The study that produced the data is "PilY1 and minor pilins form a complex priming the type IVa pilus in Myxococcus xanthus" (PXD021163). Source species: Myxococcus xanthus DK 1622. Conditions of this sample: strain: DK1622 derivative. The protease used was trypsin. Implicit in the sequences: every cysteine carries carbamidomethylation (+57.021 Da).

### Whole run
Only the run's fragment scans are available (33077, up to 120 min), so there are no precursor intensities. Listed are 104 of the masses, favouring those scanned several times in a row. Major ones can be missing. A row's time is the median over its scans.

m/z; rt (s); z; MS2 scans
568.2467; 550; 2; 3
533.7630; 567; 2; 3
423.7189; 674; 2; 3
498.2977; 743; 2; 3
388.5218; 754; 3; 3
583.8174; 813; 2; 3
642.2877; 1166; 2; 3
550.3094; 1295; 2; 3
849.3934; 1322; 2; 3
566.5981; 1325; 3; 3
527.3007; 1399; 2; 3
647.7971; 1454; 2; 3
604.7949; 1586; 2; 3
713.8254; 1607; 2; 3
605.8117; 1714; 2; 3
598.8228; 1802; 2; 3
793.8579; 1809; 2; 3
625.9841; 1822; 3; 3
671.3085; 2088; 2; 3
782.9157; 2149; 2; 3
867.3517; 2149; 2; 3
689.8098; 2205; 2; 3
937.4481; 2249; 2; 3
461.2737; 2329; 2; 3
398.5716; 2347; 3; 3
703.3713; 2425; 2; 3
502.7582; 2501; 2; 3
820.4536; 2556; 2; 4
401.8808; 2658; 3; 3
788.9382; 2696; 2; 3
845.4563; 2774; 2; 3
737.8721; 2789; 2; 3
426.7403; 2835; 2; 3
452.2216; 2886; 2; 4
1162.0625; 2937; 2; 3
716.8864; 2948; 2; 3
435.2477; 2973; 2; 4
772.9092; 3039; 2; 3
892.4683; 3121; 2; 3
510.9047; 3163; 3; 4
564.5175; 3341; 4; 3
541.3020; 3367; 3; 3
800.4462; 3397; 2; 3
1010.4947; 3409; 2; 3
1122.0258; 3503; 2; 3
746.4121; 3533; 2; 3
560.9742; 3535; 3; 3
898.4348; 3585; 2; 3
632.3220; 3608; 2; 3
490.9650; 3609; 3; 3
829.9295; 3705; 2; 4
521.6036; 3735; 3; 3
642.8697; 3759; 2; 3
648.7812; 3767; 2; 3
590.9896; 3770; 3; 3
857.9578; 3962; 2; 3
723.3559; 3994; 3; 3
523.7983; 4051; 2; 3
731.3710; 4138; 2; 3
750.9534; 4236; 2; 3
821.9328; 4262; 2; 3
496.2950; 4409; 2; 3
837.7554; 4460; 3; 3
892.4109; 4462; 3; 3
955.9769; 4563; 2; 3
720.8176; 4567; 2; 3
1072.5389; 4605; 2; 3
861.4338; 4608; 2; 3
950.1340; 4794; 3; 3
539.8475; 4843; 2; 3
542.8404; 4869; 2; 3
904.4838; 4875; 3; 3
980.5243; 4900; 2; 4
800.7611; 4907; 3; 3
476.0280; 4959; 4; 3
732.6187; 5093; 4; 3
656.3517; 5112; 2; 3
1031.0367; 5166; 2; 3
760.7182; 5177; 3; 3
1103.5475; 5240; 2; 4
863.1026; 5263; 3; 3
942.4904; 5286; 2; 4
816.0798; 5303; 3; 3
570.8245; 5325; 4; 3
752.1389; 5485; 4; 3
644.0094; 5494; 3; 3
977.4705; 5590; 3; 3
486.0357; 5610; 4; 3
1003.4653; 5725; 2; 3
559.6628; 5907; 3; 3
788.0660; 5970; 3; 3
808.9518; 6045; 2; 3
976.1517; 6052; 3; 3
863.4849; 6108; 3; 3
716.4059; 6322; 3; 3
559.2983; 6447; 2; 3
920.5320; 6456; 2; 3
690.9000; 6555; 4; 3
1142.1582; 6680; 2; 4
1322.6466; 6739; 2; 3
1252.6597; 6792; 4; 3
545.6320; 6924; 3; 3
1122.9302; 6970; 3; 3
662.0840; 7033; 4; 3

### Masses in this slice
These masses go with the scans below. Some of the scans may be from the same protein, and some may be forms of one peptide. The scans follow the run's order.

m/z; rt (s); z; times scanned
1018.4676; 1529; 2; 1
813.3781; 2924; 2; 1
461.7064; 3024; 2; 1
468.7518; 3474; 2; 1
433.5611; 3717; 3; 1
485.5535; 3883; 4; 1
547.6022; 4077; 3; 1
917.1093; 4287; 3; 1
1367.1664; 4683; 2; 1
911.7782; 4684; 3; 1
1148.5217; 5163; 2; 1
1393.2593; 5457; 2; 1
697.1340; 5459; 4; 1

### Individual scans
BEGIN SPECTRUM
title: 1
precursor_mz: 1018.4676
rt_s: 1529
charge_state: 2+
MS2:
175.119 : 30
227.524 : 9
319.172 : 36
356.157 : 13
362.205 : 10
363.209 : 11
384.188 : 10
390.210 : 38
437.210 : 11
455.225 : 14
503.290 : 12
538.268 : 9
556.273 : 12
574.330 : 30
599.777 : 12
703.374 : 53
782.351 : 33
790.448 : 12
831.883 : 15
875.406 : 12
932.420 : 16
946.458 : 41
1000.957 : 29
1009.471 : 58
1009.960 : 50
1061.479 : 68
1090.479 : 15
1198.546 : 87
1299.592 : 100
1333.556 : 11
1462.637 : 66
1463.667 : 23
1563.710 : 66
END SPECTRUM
Ranked matches:
1. ATGGSVTYTHDQDEALAGSR (confidence 99%)
Fragment assignments: 175.119 (y1+); 319.172 (y3+); 356.157 (b5-H2O+); 390.210 (y4+); 455.225 (b6-H2O+); 503.290 (y5+); 556.273 (b7-H2O+); 574.330 (y6+); 599.777 (y11++); 703.374 (y7+); 782.351 (y14++); 831.883 (y15++); 875.406 (y16++); 932.420 (y18++); 946.458 (y9+); 1009.471 (precursor-H2O++); 1009.960 (precursor-NH3++); 1061.479 (y10+); 1090.479 (b11+); 1198.546 (y11+); 1299.592 (y12+); 1333.556 (b13+); 1563.710 (y14+)

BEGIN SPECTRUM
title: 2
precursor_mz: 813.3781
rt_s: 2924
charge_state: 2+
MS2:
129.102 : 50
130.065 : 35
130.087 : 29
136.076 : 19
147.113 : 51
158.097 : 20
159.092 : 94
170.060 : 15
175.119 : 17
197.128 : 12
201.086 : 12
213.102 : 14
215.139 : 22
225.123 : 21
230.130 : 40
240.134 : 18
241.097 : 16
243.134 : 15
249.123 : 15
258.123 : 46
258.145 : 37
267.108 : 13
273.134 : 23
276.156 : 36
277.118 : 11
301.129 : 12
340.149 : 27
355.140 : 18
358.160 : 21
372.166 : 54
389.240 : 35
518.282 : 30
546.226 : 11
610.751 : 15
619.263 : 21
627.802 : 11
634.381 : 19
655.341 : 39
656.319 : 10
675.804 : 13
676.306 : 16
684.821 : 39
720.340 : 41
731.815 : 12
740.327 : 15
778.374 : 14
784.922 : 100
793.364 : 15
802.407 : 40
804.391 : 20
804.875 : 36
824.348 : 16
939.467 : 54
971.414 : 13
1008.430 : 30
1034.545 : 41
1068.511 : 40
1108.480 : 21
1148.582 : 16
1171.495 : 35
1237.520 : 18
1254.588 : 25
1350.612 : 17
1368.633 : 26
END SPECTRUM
Ranked matches:
1. WANWEHFHELEK (confidence 99%)
Fragment assignments: 129.102 (y1-H2O+); 130.087 (y1-NH3+); 147.113 (y1+); 159.092 (immonium W); 215.139 (int(EL-CO)); 225.123 (int(EL-H2O)); 230.130 (a2+); 243.134 (int(EL)); 258.123 (b2+); 258.145 (y2-H2O+); 267.108 (int(EH)); 273.134 (int(NW-CO)); 276.156 (y2+); 301.129 (int(NW)); 355.140 (b3-NH3+); 372.166 (b3+); 389.240 (y3+); 518.282 (y4+); 546.226 (b8-NH3++); 610.751 (b9-NH3++); 619.263 (b9++); 627.802 (y9++); 655.341 (y5+); 675.804 (b10++); 676.306 (y10-NH3++); 684.821 (y10++); 720.340 (y11++); 731.815 (b11-NH3++); 740.327 (b11++); 802.407 (y6+); 824.348 (b6+); 939.467 (y7+); 971.414 (b7+); 1068.511 (y8+); 1108.480 (b8+); 1237.520 (b9+); 1254.588 (y9+); 1350.612 (b10+); 1368.633 (y10+)

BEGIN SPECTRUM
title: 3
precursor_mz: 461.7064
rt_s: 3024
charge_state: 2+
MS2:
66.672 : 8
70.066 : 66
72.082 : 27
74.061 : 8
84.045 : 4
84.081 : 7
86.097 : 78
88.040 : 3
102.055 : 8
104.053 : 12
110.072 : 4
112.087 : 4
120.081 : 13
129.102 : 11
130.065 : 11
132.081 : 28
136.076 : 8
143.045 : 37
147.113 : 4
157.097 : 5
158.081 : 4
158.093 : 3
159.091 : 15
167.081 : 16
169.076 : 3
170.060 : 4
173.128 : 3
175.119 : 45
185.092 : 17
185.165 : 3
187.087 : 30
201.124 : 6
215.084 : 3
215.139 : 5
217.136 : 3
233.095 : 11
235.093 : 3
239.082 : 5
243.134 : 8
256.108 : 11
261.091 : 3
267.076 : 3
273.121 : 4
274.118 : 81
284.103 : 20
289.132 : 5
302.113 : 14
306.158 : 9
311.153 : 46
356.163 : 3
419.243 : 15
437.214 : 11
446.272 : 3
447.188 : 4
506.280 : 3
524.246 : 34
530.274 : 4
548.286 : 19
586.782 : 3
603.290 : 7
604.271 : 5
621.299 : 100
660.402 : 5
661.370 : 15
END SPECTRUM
Ranked matches:
1. DWPSFDR (confidence 99%)
Fragment assignments: 70.066 (immonium P); 88.040 (a1+); 112.087 (immonium R-NH3); 120.081 (immonium F); 157.097 (int(PS-CO)); 158.093 (y1-NH3+); 159.091 (immonium W); 167.081 (int(PS-H2O)); 175.119 (y1+); 185.092 (int(PS)); 273.121 (y2-NH3+); 274.118 (a2+); 284.103 (b2-H2O+); 302.113 (b2+); 311.153 (y5++); 437.214 (y3+); 447.188 (int(PSFD)); 524.246 (y4+); 603.290 (y5-H2O+); 604.271 (y5-NH3+); 621.299 (y5+)

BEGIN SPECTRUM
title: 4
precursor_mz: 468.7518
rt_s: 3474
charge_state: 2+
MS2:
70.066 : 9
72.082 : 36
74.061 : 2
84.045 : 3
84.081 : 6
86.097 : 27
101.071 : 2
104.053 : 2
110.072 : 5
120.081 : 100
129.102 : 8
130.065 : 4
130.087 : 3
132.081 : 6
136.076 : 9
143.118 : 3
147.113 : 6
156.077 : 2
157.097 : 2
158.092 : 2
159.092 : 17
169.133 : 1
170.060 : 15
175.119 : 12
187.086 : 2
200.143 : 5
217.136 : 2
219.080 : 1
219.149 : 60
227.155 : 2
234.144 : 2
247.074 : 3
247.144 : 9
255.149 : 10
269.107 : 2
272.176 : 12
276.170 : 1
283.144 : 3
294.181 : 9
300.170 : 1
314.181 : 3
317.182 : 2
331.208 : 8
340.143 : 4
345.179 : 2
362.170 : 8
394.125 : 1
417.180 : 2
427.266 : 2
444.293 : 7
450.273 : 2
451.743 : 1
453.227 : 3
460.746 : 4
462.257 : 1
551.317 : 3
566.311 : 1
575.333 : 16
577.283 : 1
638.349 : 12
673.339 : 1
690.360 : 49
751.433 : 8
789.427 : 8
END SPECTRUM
Ranked matches:
1. FVDMLGVR (confidence 99%)
Fragment assignments: 72.082 (immonium V); 86.097 (immonium L/I); 104.053 (immonium M); 120.081 (immonium F); 129.102 (int(GV-CO)); 157.097 (int(GV)); 158.092 (y1-NH3+); 175.119 (y1+); 219.080 (int(DM-CO)); 219.149 (a2+); 247.074 (int(DM)); 247.144 (b2+); 314.181 (y3-NH3+); 331.208 (y3+); 362.170 (b3+); 417.180 (int(DMLG)); 427.266 (y4-NH3+); 444.293 (y4+); 575.333 (y5+); 673.339 (y6-NH3+); 690.360 (y6+); 789.427 (y7+)

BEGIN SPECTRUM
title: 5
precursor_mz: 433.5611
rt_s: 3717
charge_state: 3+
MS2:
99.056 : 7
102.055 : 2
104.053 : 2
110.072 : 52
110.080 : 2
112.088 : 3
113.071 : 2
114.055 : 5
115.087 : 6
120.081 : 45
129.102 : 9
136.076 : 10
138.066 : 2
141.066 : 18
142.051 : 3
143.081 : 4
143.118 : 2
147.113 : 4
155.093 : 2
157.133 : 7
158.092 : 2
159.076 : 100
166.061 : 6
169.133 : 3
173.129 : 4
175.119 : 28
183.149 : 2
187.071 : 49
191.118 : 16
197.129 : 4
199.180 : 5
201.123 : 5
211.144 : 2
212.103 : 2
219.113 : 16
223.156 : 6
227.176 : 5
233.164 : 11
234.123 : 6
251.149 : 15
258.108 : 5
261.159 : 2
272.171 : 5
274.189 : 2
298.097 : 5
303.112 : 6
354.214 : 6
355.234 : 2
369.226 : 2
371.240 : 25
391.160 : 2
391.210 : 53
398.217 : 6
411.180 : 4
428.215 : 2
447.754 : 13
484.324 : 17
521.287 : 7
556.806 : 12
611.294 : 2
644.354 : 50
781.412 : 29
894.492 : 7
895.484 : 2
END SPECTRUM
Ranked matches:
1. DAAFLHCLPVR (confidence 99%)
Fragment assignments: 110.072 (immonium H); 112.088 (immonium R-NH3); 115.087 (int(AA-CO)); 120.081 (immonium F); 143.081 (int(AA)); 158.092 (y1-NH3+); 159.076 (a2+); 169.133 (int(PV-CO)); 175.119 (y1+); 183.149 (int(LP-CO)); 187.071 (b2+); 191.118 (int(AF-CO)); 197.129 (int(PV)); 211.144 (int(LP)); 219.113 (int(AF)); 223.156 (int(LH-CO)); 233.164 (int(FL-CO)); 251.149 (int(LH)); 258.108 (b3+); 261.159 (int(FL)); 274.189 (y2+); 298.097 (int(HC)); 354.214 (y3-NH3+); 371.240 (y3+); 391.210 (y6++); 398.217 (int(FLH)); 411.180 (int(LHC)); 447.754 (y7++); 484.324 (y4+); 521.287 (y8++); 556.806 (y9++); 644.354 (y5+); 781.412 (y6+); 894.492 (y7+)

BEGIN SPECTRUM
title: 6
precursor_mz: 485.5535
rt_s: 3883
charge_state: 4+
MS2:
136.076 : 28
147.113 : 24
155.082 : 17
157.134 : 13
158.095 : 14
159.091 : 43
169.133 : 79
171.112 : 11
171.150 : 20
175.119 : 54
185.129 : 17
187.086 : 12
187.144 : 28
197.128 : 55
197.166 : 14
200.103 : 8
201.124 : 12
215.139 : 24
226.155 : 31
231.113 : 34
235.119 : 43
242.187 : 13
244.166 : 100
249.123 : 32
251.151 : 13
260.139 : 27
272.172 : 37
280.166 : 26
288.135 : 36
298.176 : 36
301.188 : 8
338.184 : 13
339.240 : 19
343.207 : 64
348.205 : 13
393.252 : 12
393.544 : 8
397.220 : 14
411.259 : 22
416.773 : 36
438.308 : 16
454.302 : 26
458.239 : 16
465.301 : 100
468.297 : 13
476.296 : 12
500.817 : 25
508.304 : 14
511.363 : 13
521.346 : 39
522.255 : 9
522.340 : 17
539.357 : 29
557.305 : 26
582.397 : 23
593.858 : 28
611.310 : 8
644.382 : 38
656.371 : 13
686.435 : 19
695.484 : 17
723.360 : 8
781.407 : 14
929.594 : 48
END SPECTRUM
Ranked matches:
1. KLPVTLTWAPHIKPLPK (confidence 99%)
Fragment assignments: 147.113 (y1+); 159.091 (immonium W); 226.155 (y2-H2O+); 242.187 (b2+); 244.166 (y2+); 280.166 (int(PVT-H2O)); 298.176 (int(PVT)); 339.240 (b3+); 348.205 (int(PHI)); 411.259 (int(LPVT)); 416.773 (y7++); 438.308 (b4+); 454.302 (y4+); 465.301 (y8++); 476.296 (int(PHIK)); 500.817 (y9++); 511.363 (a5+); 521.346 (b5-H2O+); 539.357 (b5+); 582.397 (y5+); 593.858 (y10++); 644.382 (y11++); 686.435 (int(PHIKPL)); 695.484 (y6+); 929.594 (y8+)

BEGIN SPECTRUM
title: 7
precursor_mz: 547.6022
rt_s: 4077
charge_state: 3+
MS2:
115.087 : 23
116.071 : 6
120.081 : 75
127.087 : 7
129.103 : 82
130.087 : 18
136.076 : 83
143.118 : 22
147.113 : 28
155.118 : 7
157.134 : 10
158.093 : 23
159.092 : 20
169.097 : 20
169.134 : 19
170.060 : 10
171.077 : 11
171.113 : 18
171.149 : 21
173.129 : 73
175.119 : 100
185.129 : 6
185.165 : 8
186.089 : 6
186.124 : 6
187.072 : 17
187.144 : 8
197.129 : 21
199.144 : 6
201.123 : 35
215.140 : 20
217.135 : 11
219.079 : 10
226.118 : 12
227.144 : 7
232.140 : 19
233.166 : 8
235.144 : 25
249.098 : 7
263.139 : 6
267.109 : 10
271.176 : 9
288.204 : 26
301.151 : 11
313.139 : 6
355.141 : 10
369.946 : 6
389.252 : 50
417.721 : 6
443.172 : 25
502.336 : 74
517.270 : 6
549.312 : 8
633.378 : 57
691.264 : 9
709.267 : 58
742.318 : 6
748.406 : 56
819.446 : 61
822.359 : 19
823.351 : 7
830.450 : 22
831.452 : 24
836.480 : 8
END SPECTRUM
Ranked matches:
1. EHPCQGLADMLTLR (confidence 99%)
Fragment assignments: 158.093 (y1-NH3+); 175.119 (y1+); 186.124 (y3-H2O++); 249.098 (b2-H2O+); 267.109 (b2+); 271.176 (y2-NH3+); 288.204 (y2+); 355.141 (b6++); 389.252 (y3+); 443.172 (int(PCQG)); 502.336 (y4+); 633.378 (y5+); 691.264 (b6-H2O+); 709.267 (b6+); 748.406 (y6+); 819.446 (y7+); 822.359 (b7+)

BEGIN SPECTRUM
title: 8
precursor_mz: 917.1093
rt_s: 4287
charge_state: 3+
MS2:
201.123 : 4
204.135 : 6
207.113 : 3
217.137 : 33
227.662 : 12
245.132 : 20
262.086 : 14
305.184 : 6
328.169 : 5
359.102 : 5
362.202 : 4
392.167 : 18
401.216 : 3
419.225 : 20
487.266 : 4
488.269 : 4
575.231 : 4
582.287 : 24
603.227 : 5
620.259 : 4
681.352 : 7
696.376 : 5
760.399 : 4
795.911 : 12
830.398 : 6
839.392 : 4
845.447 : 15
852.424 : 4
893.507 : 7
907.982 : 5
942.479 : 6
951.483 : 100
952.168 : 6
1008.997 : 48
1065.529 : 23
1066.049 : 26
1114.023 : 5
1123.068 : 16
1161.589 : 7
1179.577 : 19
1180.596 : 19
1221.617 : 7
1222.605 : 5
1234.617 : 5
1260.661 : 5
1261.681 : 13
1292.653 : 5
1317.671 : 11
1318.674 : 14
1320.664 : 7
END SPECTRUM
Ranked matches:
1. MLM(+15.99)NNLDPDVAERPEDLVVYGGTGK (confidence 98%)
Fragment assignments: 204.135 (y2+); 217.137 (a2+); 245.132 (b2+); 262.086 (int(M(+15.99)N)); 305.184 (y3+); 328.169 (b3-CH4SO+); 362.202 (y4+); 392.167 (b3+); 401.216 (y5-H2O+); 419.225 (y5+); 582.287 (y6+); 603.227 (b5-NH3+); 620.259 (b5+); 681.352 (y7+); 760.399 (y14++); 795.911 (y15++); 845.447 (y16++); 893.507 (y9+); 942.479 (y18-H2O++); 951.483 (y18++); 1008.997 (y19++); 1065.529 (y20++); 1179.577 (y22++); 1234.617 (y12+)

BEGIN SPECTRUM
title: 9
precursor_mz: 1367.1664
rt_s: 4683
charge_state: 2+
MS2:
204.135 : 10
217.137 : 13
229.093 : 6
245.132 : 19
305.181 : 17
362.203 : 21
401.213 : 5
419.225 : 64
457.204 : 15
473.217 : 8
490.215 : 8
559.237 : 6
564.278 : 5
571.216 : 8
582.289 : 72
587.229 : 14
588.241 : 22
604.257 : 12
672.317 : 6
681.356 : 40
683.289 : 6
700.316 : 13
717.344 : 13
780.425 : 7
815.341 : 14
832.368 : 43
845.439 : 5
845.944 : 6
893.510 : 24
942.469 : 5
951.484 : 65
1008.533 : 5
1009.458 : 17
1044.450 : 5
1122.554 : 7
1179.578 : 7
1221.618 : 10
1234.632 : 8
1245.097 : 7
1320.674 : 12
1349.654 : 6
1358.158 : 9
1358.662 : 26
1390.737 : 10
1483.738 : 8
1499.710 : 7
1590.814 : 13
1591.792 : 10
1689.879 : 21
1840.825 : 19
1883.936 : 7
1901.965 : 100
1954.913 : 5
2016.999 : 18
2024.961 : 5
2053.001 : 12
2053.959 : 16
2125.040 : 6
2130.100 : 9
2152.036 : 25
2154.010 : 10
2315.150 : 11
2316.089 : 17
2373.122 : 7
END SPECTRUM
Against scan 8, the neutral mass is about 15.99 Da lighter. Shared peaks include that scan's y5+, y6+, y7+, y9+, y12+, y16++, y18++ and y22++. Shifted by that mass: that scan's b5+ to 604.257.
Ranked matches:
1. MLMNNLDPDVAERPEDLVVYGGTGK (confidence 99%)
Fragment assignments: 204.135 (y2+); 217.137 (a2+); 229.093 (int(NN)); 245.132 (b2+); 305.181 (y3+); 362.203 (y4+); 401.213 (y5-H2O+); 419.225 (y5+); 457.204 (int(NNLD)); 473.217 (int(LMNN)); 490.215 (b4+); 564.278 (y6-H2O+); 582.289 (y6+); 587.229 (b5-NH3+); 604.257 (b5+); 681.356 (y7+); 700.316 (b6-NH3+); 717.344 (b6+); 780.425 (y8+); 815.341 (b7-NH3+); 832.368 (b7+); 845.439 (y16++); 845.944 (y16++ M+1); 893.510 (y9+); 942.469 (y18-H2O++); 951.484 (y18++); 1008.533 (y10+); 1044.450 (b9+); 1122.554 (y21++); 1179.578 (y22++); 1234.632 (y12+); 1245.097 (y23++); 1358.158 (precursor-H2O++); 1358.662 (precursor-NH3++); 1390.737 (y13+); 1499.710 (b13+); 1590.814 (y15+); 1689.879 (y16+); 1840.825 (b16+); 1883.936 (y18-H2O+); 1901.965 (y18+); 2016.999 (y19+); 2152.036 (b19+)

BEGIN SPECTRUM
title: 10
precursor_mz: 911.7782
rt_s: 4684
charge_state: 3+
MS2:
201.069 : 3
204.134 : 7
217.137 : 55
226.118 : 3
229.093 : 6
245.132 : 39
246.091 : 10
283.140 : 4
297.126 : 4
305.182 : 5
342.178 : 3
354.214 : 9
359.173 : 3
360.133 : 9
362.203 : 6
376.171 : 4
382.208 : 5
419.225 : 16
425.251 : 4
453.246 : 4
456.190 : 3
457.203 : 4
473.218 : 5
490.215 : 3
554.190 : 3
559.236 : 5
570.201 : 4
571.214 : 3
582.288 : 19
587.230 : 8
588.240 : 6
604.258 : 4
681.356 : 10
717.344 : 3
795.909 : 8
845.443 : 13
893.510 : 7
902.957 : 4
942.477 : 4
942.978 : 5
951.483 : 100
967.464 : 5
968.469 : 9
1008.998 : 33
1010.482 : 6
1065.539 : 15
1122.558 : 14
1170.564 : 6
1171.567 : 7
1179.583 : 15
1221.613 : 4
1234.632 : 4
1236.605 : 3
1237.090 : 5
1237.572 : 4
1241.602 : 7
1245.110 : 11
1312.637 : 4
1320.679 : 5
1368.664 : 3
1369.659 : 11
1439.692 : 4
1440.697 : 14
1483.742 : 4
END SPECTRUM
The same neutral mass as scan 9, in a different charge state and at about the same time. Recurring here: that scan's y7+, y9+, y12+, y16++, y18++, y21++, y22++ and y23++.
Ranked matches:
1. MLMNNLDPDVAERPEDLVVYGGTGK (confidence 99%)
Fragment assignments: 204.134 (y2+); 217.137 (a2+); 229.093 (int(NN)); 245.132 (b2+); 246.091 (int(MN)); 305.182 (y3+); 342.178 (int(NNL)); 359.173 (int(LMN)); 360.133 (int(MNN)); 362.203 (y4+); 376.171 (b3+); 419.225 (y5+); 457.203 (int(NNLD)); 473.218 (int(LMNN)); 490.215 (b4+); 582.288 (y6+); 587.230 (b5-NH3+); 604.258 (b5+); 681.356 (y7+); 717.344 (b6+); 795.909 (y15++); 845.443 (y16++); 893.510 (y9+); 902.957 (y17++); 942.477 (y18-H2O++); 942.978 (y18-NH3++); 951.483 (y18++); 1008.998 (y19++); 1065.539 (y20++); 1122.558 (y21++); 1179.583 (y22++); 1234.632 (y12+); 1245.110 (y23++)
Another precursor seems to contribute: GPAGVAGAATTPEWGFGFK [z=2] - 226.118 (b3+); 283.140 (b4+); 382.208 (b5+); 453.246 (b6+); 967.464 (y8+); 1368.664 (y13+); 1439.692 (y14+)

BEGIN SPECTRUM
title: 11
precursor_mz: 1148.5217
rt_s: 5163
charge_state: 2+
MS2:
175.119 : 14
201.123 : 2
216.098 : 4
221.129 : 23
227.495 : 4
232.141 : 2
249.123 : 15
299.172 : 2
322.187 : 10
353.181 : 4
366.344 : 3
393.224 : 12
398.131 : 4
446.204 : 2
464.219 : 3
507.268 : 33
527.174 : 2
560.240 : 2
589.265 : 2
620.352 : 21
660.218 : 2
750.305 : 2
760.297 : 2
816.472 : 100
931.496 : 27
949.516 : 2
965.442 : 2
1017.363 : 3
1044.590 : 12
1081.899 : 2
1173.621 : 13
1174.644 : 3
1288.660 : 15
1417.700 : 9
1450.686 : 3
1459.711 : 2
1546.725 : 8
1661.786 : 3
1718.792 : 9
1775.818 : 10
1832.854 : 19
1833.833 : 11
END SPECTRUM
Ranked matches:
1. TFSQGGGDEEDELDPVINAFR (confidence 99%)
Fragment assignments: 175.119 (y1+); 216.098 (int(SQ)); 221.129 (a2+); 249.123 (b2+); 299.172 (int(INA)); 322.187 (y2+); 393.224 (y3+); 446.204 (b4-H2O+); 464.219 (b4+); 507.268 (y4+); 560.240 (b6-H2O+); 620.352 (y5+); 750.305 (b8+); 816.472 (y7+); 931.496 (y8+); 1044.590 (y9+); 1173.621 (y10+); 1288.660 (y11+); 1417.700 (y12+); 1546.725 (y13+); 1661.786 (y14+); 1718.792 (y15+); 1775.818 (y16+); 1832.854 (y17+)

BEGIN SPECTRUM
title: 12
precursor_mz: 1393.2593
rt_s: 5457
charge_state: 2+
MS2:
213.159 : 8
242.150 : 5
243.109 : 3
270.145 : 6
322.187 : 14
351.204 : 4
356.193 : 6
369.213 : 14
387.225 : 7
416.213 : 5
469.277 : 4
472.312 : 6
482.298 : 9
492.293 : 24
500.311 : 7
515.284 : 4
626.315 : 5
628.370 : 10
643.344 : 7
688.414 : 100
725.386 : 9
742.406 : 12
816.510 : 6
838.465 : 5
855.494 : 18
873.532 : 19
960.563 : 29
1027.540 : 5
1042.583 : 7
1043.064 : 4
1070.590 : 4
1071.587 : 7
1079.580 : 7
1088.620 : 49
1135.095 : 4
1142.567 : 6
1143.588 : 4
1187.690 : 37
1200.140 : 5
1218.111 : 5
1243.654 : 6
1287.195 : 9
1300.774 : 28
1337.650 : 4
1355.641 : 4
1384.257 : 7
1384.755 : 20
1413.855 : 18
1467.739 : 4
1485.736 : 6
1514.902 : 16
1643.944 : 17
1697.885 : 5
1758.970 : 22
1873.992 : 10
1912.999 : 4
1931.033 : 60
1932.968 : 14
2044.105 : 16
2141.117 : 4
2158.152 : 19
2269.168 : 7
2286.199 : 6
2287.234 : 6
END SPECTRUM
Ranked matches:
1. IVSSLQNLGDDETLLVQSGKPVGIFR (confidence 99%)
Fragment assignments: 213.159 (b2+); 242.150 (int(LQ)); 243.109 (int(QN)); 322.187 (y2+); 356.193 (int(LQN)); 369.213 (b4-H2O+); 387.225 (b4+); 416.213 (int(SSLQ)); 469.277 (int(LQNL)); 472.312 (a5+); 482.298 (b5-H2O+); 492.293 (y4+); 500.311 (b5+); 628.370 (b6+); 688.414 (y6+); 725.386 (b7-NH3+); 742.406 (b7+); 816.510 (y7+); 838.465 (b8-NH3+); 855.494 (b8+); 873.532 (y8+); 960.563 (y9+); 1027.540 (b10+); 1071.587 (y10-NH3+); 1079.580 (y20++); 1088.620 (y10+); 1135.095 (y21-NH3++); 1142.567 (b11+); 1187.690 (y11+); 1200.140 (y22++); 1243.654 (y23++); 1287.195 (y24++); 1300.774 (y12+); 1355.641 (b13-NH3+); 1384.257 (precursor-H2O++); 1384.755 (precursor-NH3++); 1413.855 (y13+); 1467.739 (b14-H2O+); 1485.736 (b14+); 1514.902 (y14+); 1643.944 (y15+); 1697.885 (b16+); 1758.970 (y16+); 1873.992 (y17+); 1912.999 (b18+); 1931.033 (y18+); 2044.105 (y19+); 2141.117 (y20-NH3+); 2158.152 (y20+); 2269.168 (y21-NH3+); 2286.199 (y21+)

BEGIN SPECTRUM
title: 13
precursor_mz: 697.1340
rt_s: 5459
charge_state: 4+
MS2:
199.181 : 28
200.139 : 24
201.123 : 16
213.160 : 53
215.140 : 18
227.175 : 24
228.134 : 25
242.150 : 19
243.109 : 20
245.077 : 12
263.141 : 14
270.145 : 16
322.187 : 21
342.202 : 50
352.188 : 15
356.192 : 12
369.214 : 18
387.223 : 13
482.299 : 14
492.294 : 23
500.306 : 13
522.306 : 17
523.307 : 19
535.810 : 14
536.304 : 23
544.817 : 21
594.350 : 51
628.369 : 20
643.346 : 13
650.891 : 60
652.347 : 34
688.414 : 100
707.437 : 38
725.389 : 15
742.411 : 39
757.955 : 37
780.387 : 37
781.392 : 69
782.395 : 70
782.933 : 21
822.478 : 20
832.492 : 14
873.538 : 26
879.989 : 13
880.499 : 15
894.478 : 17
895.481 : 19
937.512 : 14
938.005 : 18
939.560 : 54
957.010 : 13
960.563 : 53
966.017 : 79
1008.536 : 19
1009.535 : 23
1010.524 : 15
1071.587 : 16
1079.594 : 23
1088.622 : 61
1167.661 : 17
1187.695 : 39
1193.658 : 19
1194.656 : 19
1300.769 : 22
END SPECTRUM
Same neutral mass as scan 12, at another charge and at about the same time. Shared peaks include that scan's y4+, y6+, y8+, y9+, y10+, y11+, y12+ and y20++.
Ranked matches:
1. IVSSLQNLGDDETLLVQSGKPVGIFR (confidence 99%)
Fragment assignments: 199.181 (int(LL-CO)); 200.139 (int(NL-CO)); 201.123 (int(SL)); 213.160 (b2+); 215.140 (int(TL)); 227.175 (int(LL)); 228.134 (int(NL)); 242.150 (int(LQ)); 243.109 (int(QN)); 245.077 (int(DE)); 322.187 (y2+); 356.192 (int(LQN)); 369.214 (b4-H2O+); 387.223 (b4+); 482.299 (b5-H2O+); 492.294 (y4+); 500.306 (b5+); 535.810 (y10-H2O++); 536.304 (y10-NH3++); 544.817 (y10++); 594.350 (y11++); 628.369 (b6+); 650.891 (y12++); 688.414 (y6+); 707.437 (y13++); 725.389 (b7-NH3+); 742.411 (b7+); 757.955 (y14++); 822.478 (y15++); 873.538 (y8+); 879.989 (y16++); 895.481 (b9-NH3+); 937.512 (y17++); 938.005 (y17++ M+1); 957.010 (y18-H2O++); 960.563 (y9+); 966.017 (y18++); 1009.535 (b10-H2O+); 1010.524 (b10-NH3+); 1071.587 (y10-NH3+); 1079.594 (y20++); 1088.622 (y10+); 1187.695 (y11+); 1300.769 (y12+)

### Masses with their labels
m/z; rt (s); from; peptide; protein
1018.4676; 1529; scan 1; ATGGSVTYTHDQDEALAGSR; argF
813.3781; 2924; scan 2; WANWEHFHELEK; hutU
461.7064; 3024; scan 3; DWPSFDR; hutU
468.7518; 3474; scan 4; FVDMLGVR; argF
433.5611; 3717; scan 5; DAAFLHCLPVR; argF
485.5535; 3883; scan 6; KLPVTLTWAPHIKPLPK; argF
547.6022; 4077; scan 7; EHPCQGLADMLTLR; argF
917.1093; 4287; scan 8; MLM(+15.99)NNLDPDVAERPEDLVVYGGTGK; hutU
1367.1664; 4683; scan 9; MLMNNLDPDVAERPEDLVVYGGTGK; hutU
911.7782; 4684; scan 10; MLMNNLDPDVAERPEDLVVYGGTGK; hutU
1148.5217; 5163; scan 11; TFSQGGGDEEDELDPVINAFR; argF
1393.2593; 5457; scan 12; IVSSLQNLGDDETLLVQSGKPVGIFR; hutU
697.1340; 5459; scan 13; IVSSLQNLGDDETLLVQSGKPVGIFR; hutU

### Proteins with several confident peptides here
- Scans 1, 4, 5, 6, 7 and 11: 6 peptides of N-succinylornithine carbamoyltransferase (argF, Q1D265). These scans cover residues 104-132, 147-160, 168-184, 225-244 and 287-297 of its 335 residues.
- Scans 2, 3, 8, 9, 10, 12 and 13: 4 peptides of Urocanate hydratase (hutU, Q1D4A7). These scans cover residues 26-50, 54-86 and 105-116 of its 551 residues.